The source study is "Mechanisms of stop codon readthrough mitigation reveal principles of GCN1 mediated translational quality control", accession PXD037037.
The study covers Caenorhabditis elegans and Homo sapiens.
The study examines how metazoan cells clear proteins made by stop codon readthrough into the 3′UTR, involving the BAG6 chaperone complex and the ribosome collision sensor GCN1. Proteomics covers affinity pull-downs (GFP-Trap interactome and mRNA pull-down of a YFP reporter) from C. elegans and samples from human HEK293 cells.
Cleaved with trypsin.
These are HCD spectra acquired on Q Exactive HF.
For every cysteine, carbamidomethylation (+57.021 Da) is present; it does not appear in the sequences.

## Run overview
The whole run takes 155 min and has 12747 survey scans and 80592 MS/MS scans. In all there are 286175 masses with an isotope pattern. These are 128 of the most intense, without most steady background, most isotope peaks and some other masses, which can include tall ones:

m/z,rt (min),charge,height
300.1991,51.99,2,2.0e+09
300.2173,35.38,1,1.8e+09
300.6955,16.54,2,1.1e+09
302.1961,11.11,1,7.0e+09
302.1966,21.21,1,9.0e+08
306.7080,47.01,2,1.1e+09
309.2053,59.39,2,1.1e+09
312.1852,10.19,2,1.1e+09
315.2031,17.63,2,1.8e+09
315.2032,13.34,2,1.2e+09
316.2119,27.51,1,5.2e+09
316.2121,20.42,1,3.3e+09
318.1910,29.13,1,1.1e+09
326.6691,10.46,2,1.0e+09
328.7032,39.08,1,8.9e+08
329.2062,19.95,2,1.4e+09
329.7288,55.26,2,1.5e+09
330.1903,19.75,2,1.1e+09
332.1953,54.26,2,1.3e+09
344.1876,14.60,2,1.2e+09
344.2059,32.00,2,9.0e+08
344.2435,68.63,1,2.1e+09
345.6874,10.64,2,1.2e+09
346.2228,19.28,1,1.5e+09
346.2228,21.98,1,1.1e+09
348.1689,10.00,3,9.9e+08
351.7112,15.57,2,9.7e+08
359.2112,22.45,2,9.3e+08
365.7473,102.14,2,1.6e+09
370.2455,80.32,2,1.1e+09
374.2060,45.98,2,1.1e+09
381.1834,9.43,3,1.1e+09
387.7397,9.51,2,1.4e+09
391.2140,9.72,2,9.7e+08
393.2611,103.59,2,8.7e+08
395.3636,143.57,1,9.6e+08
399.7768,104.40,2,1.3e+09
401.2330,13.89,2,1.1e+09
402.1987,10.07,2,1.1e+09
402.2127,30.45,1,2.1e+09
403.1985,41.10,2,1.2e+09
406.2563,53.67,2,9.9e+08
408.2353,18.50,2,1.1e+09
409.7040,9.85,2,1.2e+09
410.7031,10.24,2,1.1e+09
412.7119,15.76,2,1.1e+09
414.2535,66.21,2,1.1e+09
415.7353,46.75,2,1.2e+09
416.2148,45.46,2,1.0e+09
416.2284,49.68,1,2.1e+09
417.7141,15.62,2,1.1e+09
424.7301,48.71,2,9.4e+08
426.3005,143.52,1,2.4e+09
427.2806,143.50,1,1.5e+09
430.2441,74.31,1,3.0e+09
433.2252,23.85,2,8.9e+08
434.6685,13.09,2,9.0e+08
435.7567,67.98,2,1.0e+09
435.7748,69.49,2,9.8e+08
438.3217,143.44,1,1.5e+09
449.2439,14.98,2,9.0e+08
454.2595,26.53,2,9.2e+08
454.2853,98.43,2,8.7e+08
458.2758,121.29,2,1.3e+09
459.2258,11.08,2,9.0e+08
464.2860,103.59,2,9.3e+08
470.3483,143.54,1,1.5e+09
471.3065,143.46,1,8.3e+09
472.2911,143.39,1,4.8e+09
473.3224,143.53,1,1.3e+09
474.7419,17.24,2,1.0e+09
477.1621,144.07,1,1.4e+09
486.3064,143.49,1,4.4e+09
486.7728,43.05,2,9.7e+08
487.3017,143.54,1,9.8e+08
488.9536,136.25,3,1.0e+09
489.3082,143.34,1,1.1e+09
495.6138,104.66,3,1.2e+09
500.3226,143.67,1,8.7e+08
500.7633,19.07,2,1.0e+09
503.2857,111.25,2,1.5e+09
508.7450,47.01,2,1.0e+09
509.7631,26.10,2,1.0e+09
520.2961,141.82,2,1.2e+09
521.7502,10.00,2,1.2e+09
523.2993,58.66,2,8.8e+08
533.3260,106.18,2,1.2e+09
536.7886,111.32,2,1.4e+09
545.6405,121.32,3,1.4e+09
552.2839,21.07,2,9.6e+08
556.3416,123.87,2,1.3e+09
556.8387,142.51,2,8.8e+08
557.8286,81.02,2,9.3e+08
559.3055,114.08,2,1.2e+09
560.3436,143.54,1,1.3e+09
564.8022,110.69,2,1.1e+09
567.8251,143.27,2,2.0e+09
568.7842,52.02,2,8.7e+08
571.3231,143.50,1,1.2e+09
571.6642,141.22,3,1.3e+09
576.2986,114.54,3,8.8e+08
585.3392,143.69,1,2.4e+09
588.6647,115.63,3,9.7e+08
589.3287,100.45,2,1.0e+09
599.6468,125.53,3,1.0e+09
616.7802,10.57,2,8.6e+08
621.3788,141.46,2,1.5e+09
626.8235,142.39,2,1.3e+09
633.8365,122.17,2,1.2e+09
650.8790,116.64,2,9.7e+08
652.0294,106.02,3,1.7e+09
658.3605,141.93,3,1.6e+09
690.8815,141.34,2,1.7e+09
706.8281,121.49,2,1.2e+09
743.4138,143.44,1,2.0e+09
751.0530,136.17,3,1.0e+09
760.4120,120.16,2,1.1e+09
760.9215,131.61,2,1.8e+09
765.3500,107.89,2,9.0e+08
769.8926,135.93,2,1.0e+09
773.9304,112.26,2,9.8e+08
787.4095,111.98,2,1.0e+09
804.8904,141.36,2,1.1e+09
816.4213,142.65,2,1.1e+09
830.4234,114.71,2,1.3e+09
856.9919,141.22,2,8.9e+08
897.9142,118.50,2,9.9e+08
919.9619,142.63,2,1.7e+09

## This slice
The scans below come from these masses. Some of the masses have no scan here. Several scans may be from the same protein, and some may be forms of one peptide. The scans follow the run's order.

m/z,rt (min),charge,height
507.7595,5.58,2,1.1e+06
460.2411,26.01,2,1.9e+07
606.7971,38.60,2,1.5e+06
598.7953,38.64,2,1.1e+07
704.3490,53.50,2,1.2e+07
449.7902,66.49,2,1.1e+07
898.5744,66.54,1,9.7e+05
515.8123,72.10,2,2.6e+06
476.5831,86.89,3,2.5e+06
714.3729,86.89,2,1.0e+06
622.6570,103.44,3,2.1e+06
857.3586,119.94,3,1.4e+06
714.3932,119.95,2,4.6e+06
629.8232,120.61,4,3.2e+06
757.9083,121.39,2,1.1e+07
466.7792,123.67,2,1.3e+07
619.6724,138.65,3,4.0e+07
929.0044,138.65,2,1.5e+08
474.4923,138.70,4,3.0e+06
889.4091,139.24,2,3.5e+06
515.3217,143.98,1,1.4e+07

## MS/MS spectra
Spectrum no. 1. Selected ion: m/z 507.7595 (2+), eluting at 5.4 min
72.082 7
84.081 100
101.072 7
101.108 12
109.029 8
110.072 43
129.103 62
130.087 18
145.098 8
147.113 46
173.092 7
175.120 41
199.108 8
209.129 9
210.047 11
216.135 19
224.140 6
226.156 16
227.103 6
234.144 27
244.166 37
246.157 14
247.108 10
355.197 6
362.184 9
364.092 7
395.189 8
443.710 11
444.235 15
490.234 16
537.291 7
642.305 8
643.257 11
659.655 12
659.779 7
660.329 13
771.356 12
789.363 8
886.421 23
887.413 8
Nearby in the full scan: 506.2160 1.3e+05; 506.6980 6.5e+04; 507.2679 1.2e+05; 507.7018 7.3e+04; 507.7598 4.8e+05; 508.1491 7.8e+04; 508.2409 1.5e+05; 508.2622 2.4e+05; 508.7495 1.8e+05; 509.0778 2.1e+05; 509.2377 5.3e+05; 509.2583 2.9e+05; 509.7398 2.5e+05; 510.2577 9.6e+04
What it could be:
1. KPETGEEPK, firm
Source protein: Lipoprotein (CELE_F36H12.5, O76715)
Peaks accounted for:
147.113  y1 +K
244.166  y2 +P
660.329  y6
789.363  y7 +E
395.189  y7 2+
886.421  y8 +P
443.710  y8 2+
226.156  b2 +KP
355.197  b3 +E
642.305  b6 +TGE
771.356  b7 +E
129.103  y1-H2O
130.087  y1-NH3
209.129  b2-NH3
101.108  a1
643.257  internal PETGEE
84.081  Imm-K-NH3

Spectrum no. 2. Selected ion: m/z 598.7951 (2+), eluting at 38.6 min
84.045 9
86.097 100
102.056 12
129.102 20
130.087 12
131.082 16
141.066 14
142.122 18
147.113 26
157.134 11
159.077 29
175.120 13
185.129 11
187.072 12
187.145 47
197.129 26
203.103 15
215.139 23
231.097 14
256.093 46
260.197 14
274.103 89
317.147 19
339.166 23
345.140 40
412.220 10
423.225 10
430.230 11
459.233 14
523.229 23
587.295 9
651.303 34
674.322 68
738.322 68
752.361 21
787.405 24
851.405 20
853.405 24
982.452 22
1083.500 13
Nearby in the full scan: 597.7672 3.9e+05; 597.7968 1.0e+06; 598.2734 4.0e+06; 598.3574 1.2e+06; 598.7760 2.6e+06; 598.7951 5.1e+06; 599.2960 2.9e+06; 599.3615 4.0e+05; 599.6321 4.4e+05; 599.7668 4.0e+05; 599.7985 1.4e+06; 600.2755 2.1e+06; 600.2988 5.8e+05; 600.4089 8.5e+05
What it could be: no reliable match

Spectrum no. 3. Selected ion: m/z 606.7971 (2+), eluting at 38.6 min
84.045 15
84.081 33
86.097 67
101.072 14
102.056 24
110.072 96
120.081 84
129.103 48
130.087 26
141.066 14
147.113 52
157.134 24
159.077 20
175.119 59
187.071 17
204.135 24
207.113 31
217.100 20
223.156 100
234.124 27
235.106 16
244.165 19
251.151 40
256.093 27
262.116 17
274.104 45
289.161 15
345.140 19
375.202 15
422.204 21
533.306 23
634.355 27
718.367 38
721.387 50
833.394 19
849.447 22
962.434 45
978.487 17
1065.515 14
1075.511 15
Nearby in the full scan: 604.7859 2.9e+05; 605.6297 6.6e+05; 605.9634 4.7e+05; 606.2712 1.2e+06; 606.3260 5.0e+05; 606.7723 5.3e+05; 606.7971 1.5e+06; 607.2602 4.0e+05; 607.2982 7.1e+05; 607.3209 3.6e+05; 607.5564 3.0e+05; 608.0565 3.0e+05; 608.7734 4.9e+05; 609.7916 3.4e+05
What it could be:
1. FSEQSTGSTIR, firm
Source protein: DUF155 domain-containing protein (CELE_ZK1010.2, G5EEZ0)
Peaks accounted for:
175.119  y1 +R
533.306  y5
634.355  y6 +T
721.387  y7 +S
849.447  y8 +Q
978.487  y9 +E
1065.515  y10 +S
235.106  b2 +FS
217.100  b2-H2O
207.113  a2
345.140  internal SEQ
84.045  Imm-E-H2O
86.097  Imm-L/I
101.072  Imm-Q
102.056  Imm-E
120.081  Imm-F

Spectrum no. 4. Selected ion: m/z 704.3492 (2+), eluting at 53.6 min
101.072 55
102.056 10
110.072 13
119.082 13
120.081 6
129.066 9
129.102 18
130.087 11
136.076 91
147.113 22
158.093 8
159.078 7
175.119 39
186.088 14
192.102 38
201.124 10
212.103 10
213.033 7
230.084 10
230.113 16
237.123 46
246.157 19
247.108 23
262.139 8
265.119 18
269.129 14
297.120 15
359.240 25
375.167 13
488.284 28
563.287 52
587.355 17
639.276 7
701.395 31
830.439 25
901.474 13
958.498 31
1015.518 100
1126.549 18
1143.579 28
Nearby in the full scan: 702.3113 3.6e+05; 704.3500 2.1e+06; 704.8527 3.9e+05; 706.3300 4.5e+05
What it could be:
1. YTQGGAENVELAR, firm
Source protein: ER membrane protein complex subunit 2 (emc-2, O76630)
Peaks accounted for:
175.119  y1 +R
246.157  y2 +A
359.240  y3 +L
488.284  y4 +E
587.355  y5 +V
701.395  y6 +N
830.439  y7 +E
901.474  y8 +A
958.498  y9 +G
1015.518  y10 +G
1143.579  y11 +Q
265.119  b2 +YT
158.093  y1-NH3
1126.549  y11-NH3
563.287  y11-H2O 2+
247.108  b2-H2O
375.167  b3-H2O
237.123  a2
129.066  internal GA
186.088  internal QG
212.103  internal TQ-H2O
230.113  internal TQ
101.072  Imm-Q
102.056  Imm-E
136.076  Imm-Y

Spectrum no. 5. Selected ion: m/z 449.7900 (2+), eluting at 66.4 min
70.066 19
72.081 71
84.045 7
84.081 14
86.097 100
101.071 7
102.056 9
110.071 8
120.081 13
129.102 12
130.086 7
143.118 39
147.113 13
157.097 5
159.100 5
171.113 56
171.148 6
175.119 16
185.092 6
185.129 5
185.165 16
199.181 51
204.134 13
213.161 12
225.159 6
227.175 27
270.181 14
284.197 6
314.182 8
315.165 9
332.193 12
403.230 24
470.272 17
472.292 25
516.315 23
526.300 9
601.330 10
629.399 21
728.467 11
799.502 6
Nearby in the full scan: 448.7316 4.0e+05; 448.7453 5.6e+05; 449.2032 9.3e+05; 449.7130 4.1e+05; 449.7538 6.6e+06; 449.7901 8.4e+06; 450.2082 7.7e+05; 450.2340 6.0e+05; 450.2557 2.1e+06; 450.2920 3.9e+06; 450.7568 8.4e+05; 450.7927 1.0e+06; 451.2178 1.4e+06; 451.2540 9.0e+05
What it could be:
1. VAVLLAQGK, firm
Source protein: ER membrane protein complex subunit 2 (emc-2, O76630)
Peaks accounted for:
147.113  y1 +K
204.134  y2 +G
332.193  y3 +Q
403.230  y4 +A
516.315  y5 +L
629.399  y6 +L
728.467  y7 +V
799.502  y8 +A
171.113  b2 +VA
270.181  b3 +V
129.102  y1-H2O
130.086  y1-NH3
314.182  y3-H2O
315.165  y3-NH3
143.118  a2
185.129  internal LA
185.165  internal VL-CO
199.181  internal LL-CO
213.161  internal VL
227.175  internal LL
284.197  internal AVL
72.081  Imm-V
84.045  Imm-Q-NH3
84.081  Imm-K-NH3
86.097  Imm-L/I
101.071  Imm-Q

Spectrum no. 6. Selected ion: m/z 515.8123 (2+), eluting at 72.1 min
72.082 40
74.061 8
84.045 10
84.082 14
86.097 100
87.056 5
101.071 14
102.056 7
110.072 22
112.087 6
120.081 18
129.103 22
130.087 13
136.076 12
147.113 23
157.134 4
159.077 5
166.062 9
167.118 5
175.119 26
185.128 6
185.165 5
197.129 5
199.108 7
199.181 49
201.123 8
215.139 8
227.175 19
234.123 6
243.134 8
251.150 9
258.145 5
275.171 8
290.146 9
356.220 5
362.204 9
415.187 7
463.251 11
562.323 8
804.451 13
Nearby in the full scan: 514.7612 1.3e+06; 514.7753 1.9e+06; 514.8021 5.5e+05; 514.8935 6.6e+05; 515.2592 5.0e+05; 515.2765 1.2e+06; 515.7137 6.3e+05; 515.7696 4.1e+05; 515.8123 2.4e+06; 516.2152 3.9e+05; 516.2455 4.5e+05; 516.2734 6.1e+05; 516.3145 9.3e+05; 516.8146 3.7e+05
What it could be:
1. IIEIVTSQK, firm
Source protein: Argonaute protein hrde-1 (hrde-1, Q09249)
Peaks accounted for:
147.113  y1 +K
275.171  y2 +Q
362.204  y3 +S
463.251  y4 +T
562.323  y5 +V
804.451  y7 +EI
227.175  b2 +II
356.220  b3 +E
129.103  y1-H2O
130.087  y1-NH3
258.145  y2-NH3
199.181  a2
201.123  internal VT
215.139  internal IE-CO
243.134  internal IE
72.082  Imm-V
74.061  Imm-T
84.045  Imm-E-H2O
84.082  Imm-K-NH3
86.097  Imm-L/I
101.071  Imm-Q
102.056  Imm-E

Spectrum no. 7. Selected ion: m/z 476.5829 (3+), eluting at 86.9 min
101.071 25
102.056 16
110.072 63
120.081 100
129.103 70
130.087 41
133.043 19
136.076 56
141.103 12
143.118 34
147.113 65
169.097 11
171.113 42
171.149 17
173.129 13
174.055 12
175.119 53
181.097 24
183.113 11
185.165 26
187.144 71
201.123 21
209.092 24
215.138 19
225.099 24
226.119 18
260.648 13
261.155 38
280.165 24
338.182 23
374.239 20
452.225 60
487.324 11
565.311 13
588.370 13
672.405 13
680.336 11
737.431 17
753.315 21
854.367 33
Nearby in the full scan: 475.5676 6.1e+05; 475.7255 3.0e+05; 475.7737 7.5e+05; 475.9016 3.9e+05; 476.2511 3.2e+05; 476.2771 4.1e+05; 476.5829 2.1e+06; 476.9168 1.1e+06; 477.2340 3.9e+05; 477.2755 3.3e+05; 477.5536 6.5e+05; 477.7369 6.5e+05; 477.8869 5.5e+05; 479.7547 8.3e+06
What it could be:
1. HSINLDCTLLNK, firm
Source protein: DUF155 domain-containing protein (CELE_ZK1010.2, G5EEZ0)
Peaks accounted for:
147.113  y1 +K
261.155  y2 +N
374.239  y3 +L
487.324  y4 +L
588.370  y5 +T
225.099  b2 +HS
338.182  b3 +I
452.225  b4 +N
565.311  b5 +L
680.336  b6 +D
129.103  y1-H2O
130.087  y1-NH3
110.072  Imm-H
133.043  Imm-C(cam)

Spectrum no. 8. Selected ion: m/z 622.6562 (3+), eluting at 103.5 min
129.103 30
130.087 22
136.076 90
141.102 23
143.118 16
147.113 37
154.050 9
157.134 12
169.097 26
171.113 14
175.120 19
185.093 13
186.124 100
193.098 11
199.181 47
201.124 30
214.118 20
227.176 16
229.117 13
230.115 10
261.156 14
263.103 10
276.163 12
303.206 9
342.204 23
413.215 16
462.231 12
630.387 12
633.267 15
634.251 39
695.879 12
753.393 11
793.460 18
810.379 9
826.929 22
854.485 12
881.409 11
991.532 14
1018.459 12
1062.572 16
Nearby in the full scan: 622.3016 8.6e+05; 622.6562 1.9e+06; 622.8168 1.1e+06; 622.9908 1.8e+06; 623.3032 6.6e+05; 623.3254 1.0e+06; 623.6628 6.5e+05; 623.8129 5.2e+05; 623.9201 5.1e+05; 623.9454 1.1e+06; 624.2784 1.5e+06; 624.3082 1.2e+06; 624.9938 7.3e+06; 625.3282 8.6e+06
What it could be:
1. NVFDTQVAHSLLQHEK, firm
Source protein: Egalitarian protein homolog (egal-1, Q17902)
Peaks accounted for:
147.113  y1 +K
413.215  y3 +HE
854.485  y7
991.532  y8 +H
1062.572  y9 +A
695.879  y12 2+ +TQV
753.393  y13 2+ +D
826.929  y14 2+ +F
214.118  b2 +NV
129.103  y1-H2O
130.087  y1-NH3
186.124  a2

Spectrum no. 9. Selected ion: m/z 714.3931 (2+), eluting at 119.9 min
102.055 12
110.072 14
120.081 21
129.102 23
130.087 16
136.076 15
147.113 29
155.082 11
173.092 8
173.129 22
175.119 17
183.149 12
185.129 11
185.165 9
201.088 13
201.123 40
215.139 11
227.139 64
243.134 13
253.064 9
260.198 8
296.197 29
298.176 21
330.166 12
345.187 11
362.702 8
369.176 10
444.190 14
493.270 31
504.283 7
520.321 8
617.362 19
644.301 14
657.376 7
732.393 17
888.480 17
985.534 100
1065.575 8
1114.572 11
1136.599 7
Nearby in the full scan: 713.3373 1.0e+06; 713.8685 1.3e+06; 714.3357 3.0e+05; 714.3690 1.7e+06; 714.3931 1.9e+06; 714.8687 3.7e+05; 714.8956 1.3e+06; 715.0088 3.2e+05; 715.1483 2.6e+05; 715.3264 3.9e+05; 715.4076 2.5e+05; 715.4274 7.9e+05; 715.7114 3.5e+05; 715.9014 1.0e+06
What it could be:
1. ISIEPGVDIEVTR, firm
Source protein: Small ribosomal subunit protein uS10 (rps-20, Q8WQA8)
Peaks accounted for:
175.119  y1 +R
504.283  y4 +EVT
617.362  y5 +I
732.393  y6 +D
888.480  y8 +GV
985.534  y9 +P
493.270  y9 2+
1114.572  y10 +E
201.123  b2 +IS
296.197  b3-H2O
173.129  a2
155.082  internal PG
215.139  internal IE-CO
243.134  internal IE
330.166  internal SIE
369.176  internal PGVD
102.055  Imm-E

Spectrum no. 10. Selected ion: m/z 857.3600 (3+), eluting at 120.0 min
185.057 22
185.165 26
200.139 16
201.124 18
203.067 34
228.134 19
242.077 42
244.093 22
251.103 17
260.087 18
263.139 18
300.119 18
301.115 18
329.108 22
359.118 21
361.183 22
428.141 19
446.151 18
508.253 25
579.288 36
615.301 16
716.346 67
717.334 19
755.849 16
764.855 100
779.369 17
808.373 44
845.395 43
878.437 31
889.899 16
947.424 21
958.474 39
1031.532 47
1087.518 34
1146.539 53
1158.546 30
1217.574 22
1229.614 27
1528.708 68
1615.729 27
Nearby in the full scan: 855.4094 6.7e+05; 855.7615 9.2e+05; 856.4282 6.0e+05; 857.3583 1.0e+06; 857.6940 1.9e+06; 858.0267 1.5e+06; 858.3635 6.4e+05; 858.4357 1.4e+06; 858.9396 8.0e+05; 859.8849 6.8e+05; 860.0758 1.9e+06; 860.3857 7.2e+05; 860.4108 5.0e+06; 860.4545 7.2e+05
What it could be:
1. DSGSSN[+0.9840]GADYSPSDAAELEHAFGER, good
Source protein: Argonaute protein hrde-1 (hrde-1, Q09249)
Peaks accounted for:
361.183  y3 +GER
508.253  y4 +F
579.288  y5 +A
716.346  y6 +H
845.395  y7 +E
958.474  y8 +L
1087.518  y9 +E
1158.546  y10 +A
615.301  y11 2+ +A
1528.708  y14 +PSD
764.855  y14 2+
1615.729  y15 +S
808.373  y15 2+
889.899  y16 2+ +Y
947.424  y17 2+ +D
203.067  b2 +DS
260.087  b3 +G
755.849  y14-H2O 2+
185.057  b2-H2O
242.077  b3-H2O
329.108  b4-H2O
244.093  internal N[+0.9840]GA
251.103  internal YS
300.119  internal PSD
359.118  internal N[+0.9840]GAD

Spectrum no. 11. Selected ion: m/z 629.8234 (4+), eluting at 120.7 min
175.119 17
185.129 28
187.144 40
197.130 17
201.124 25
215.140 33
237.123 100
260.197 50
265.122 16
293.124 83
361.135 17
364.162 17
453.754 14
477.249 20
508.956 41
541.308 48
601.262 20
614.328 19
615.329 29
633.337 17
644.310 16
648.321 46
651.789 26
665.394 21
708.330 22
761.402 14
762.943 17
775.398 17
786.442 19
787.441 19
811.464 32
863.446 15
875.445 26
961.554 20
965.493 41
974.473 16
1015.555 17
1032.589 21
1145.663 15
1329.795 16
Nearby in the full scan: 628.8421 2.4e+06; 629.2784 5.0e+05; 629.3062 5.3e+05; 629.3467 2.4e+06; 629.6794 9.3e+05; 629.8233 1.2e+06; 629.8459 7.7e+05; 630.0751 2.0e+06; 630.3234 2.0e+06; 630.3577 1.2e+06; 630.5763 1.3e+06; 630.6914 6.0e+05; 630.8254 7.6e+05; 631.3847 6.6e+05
What it could be:
1. ITGSDIGFHSREDIINIGSEDLK, good
Source protein: Failed axon connections homolog (faxc-2, Q9NAG5)
Peaks accounted for:
260.197  y2 +LK
648.321  y6
761.402  y7 +I
875.445  y8 +N
863.446  y15 2+
965.493  y17 2+ +GF
215.140  b2 +IT
708.330  b13 2+
197.130  b2-H2O
187.144  a2
361.135  internal TGSD

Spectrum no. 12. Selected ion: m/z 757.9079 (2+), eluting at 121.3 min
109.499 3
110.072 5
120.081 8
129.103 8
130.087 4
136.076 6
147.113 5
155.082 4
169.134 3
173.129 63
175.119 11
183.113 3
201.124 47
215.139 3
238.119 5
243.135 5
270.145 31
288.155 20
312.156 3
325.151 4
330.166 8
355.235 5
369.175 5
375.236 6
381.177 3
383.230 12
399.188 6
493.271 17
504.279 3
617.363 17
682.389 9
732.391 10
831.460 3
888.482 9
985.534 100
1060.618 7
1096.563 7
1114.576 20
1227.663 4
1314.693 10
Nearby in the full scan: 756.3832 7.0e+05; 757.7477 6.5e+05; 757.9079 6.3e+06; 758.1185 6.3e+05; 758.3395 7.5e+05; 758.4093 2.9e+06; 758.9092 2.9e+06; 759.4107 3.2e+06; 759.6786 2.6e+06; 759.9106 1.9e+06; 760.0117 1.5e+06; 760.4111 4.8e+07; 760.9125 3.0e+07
Relative to scan 9, this peptide measures about 87.03 Da heavier. Shared peaks include scan 9's y1, y4, y5, y6, y8, y9, y9 2+ and y10. Moved by the same mass: that scan's b2 to 288.155 (b3 here).
What it could be:
1. SISIEPGVDIEVTR, firm
Source protein: Small ribosomal subunit protein uS10 (rps-20, Q8WQA8)
Peaks accounted for:
175.119  y1 +R
375.236  y3 +VT
504.279  y4 +E
617.363  y5 +I
732.391  y6 +D
831.460  y7 +V
888.482  y8 +G
985.534  y9 +P
493.271  y9 2+
1114.576  y10 +E
1227.663  y11 +I
1314.693  y12 +S
201.124  b2 +SI
288.155  b3 +S
1096.563  y10-H2O
183.113  b2-H2O
270.145  b3-H2O
383.230  b4-H2O
173.129  a2
155.082  internal PG
215.139  internal IE-CO
243.135  internal IE
312.156  internal SIE-H2O
330.166  internal SIE
369.175  internal PGVD

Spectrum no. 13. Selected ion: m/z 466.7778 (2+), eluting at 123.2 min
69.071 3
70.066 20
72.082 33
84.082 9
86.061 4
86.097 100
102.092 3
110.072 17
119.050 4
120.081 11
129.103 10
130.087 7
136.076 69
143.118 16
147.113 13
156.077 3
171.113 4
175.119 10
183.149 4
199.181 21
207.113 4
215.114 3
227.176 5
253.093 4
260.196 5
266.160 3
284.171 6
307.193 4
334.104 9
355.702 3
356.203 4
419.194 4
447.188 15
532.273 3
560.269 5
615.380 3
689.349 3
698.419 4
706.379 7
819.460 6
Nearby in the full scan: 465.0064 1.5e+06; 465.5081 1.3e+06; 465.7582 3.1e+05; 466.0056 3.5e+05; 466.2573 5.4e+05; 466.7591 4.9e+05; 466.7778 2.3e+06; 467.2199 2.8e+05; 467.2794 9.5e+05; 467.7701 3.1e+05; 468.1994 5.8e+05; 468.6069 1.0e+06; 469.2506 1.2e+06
What it could be:
1. IAM[+15.9949]DLILK, firm
Source protein: Structural maintenance of chromosomes protein 6 (SMC6, Q96SB8, Homo sapiens)
Peaks accounted for:
147.113  y1 +K
260.196  y2 +L
819.460  y7
447.188  b4
560.269  b5 +L
129.103  y1-H2O
130.087  y1-NH3
419.194  a4
334.104  internal AM[+15.9949]D
84.082  Imm-K-NH3
86.097  Imm-L/I

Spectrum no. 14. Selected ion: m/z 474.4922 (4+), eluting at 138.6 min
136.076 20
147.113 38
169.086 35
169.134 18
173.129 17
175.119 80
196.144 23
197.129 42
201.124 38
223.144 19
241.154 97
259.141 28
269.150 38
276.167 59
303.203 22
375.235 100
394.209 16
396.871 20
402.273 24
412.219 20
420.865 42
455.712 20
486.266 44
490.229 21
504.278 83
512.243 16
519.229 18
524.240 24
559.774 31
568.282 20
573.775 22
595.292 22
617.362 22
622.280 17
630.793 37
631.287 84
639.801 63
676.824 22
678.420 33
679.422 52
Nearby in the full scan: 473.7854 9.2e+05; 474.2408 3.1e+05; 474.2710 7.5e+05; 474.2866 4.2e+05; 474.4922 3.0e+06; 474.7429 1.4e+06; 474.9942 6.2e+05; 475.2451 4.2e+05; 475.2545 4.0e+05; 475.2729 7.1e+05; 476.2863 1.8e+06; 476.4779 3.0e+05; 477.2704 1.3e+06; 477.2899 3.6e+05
What it could be:
1. QITSISIEPGVDIEVTR and a potassium ion in place of a proton (+37.956 Da), position not fixed by the fragments, tentative
Source protein: Small ribosomal subunit protein uS10 (rps-20, Q8WQA8), if the peptide is right
Peaks accounted for:
175.119  y1 +R
276.167  y2 +T
375.235  y3 +V
504.278  y4 +E
617.362  y5 +I
676.824  y12 2+
259.141  y2-NH3
486.266  y4-H2O
412.219  b4-H2O

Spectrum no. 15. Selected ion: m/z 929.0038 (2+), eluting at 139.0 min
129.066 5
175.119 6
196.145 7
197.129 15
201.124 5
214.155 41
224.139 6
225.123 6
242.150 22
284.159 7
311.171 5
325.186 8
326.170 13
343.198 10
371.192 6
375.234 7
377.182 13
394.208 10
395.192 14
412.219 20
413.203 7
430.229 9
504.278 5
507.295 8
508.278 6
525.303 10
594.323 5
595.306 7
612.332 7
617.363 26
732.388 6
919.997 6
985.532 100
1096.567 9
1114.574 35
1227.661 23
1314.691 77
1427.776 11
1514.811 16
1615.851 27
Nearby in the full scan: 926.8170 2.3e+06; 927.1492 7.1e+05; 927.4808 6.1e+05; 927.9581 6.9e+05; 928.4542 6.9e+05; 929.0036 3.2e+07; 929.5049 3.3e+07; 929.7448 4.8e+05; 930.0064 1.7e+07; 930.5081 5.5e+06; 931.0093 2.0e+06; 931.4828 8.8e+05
Relative to scan 12, the neutral mass is about 342.19 Da heavier. Recurring here: that scan's y3, y4, y5, y6, y9, y10, y11 and y12.
What it could be:
1. QITSISIEPGVDIEVTR, firm
Source protein: Small ribosomal subunit protein uS10 (rps-20, Q8WQA8)
Peaks accounted for:
175.119  y1 +R
375.234  y3 +VT
504.278  y4 +E
617.363  y5 +I
732.388  y6 +D
985.532  y9 +PGV
1114.574  y10 +E
1227.661  y11 +I
1314.691  y12 +S
1427.776  y13 +I
1514.811  y14 +S
1615.851  y15 +T
242.150  b2 +QI
343.198  b3 +T
430.229  b4 +S
1096.567  y10-H2O
224.139  b2-H2O
225.123  b2-NH3
325.186  b3-H2O
326.170  b3-NH3
412.219  b4-H2O
413.203  b4-NH3
525.303  b5-H2O
612.332  b6-H2O
214.155  a2
919.997  parent-H2O 2+
201.124  internal SI

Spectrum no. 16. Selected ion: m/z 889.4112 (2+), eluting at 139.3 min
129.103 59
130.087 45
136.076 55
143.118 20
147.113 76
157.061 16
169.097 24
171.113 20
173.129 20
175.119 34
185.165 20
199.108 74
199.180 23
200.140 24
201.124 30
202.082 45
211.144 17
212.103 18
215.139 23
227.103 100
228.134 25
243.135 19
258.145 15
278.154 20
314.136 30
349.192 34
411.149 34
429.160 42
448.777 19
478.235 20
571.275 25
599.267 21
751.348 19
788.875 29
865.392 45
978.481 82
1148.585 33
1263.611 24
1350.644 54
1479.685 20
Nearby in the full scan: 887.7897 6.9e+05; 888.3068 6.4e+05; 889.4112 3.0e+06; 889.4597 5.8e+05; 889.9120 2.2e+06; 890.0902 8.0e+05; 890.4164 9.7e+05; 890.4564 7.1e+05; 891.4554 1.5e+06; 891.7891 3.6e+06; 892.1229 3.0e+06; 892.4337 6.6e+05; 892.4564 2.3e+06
What it could be:
1. SNPESDGILNCLEAMK, firm
Source protein: ER membrane protein complex subunit 2 (emc-2, O76630)
Peaks accounted for:
147.113  y1 +K
278.154  y2 +M
349.192  y3 +A
478.235  y4 +E
751.348  y6 +CL
865.392  y7 +N
978.481  y8 +L
1148.585  y10 +GI
1263.611  y11 +D
1350.644  y12 +S
1479.685  y13 +E
788.875  y14 2+ +P
202.082  b2 +SN
129.103  y1-H2O
130.087  y1-NH3
411.149  b4-NH3
143.118  internal GI-CO
171.113  internal GI
199.108  internal PE-CO
200.140  internal LN-CO
212.103  internal NP
215.139  internal LE-CO
227.103  internal PE
228.134  internal LN
243.135  internal LE
314.136  internal PES
429.160  internal PESD
599.267  internal PESDGI

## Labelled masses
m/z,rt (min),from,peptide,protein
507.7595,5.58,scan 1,KPETGEEPK,Lipoprotein (O76715)
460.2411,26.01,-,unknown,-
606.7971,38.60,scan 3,FSEQSTGSTIR,DUF155 domain-containing protein (G5EEZ0)
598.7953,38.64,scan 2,unknown,-
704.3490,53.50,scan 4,YTQGGAENVELAR,emc-2
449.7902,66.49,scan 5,VAVLLAQGK,emc-2
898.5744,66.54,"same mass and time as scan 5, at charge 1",VAVLLAQGK,emc-2
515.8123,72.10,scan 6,IIEIVTSQK,hrde-1
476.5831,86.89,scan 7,HSINLDCTLLNK,DUF155 domain-containing protein (G5EEZ0)
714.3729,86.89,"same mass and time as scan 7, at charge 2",HSINLDCTLLNK,DUF155 domain-containing protein (G5EEZ0)
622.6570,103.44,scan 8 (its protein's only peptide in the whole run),NVFDTQVAHSLLQHEK,egal-1 (rests on one peptide)
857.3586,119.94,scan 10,DSGSSN[+0.9840]GADYSPSDAAELEHAFGER,hrde-1
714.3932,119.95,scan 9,ISIEPGVDIEVTR,rps-20
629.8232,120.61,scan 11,ITGSDIGFHSREDIINIGSEDLK,faxc-2
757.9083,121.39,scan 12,SISIEPGVDIEVTR,rps-20
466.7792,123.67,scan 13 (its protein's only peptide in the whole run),IAM[+15.9949]DLILK,SMC6 (rests on one peptide)
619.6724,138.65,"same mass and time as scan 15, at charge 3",QITSISIEPGVDIEVTR,rps-20
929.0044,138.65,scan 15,QITSISIEPGVDIEVTR,rps-20
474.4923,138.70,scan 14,QITSISIEPGVDIEVTR with a potassium ion in place of a proton (+37.956 Da) (unlocalised) (only a guess),"rps-20, if the peptide is right"
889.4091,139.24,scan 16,SNPESDGILNCLEAMK,emc-2
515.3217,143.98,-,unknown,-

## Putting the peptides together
- Scans 3 and 7: 2 peptides of DUF155 domain-containing protein (CELE_ZK1010.2, G5EEZ0). These scans cover residues 172-182 and 264-275 of its 374 residues.
- Scans 4, 5 and 16: 3 peptides of ER membrane protein complex subunit 2 (emc-2, O76630). These scans cover residues 127-135, 199-211 and 273-288 of its 294 residues.
- Scans 6 and 10: 2 peptides of Argonaute protein hrde-1 (hrde-1, Q09249). These scans cover residues 218-226 and 363-387 of its 1032 residues.
- Scans 9, 12 and 15: 3 peptides of Small ribosomal subunit protein uS10 (rps-20, Q8WQA8). These scans cover residues 99-115 of its 117 residues. Scan 14 may belong here too.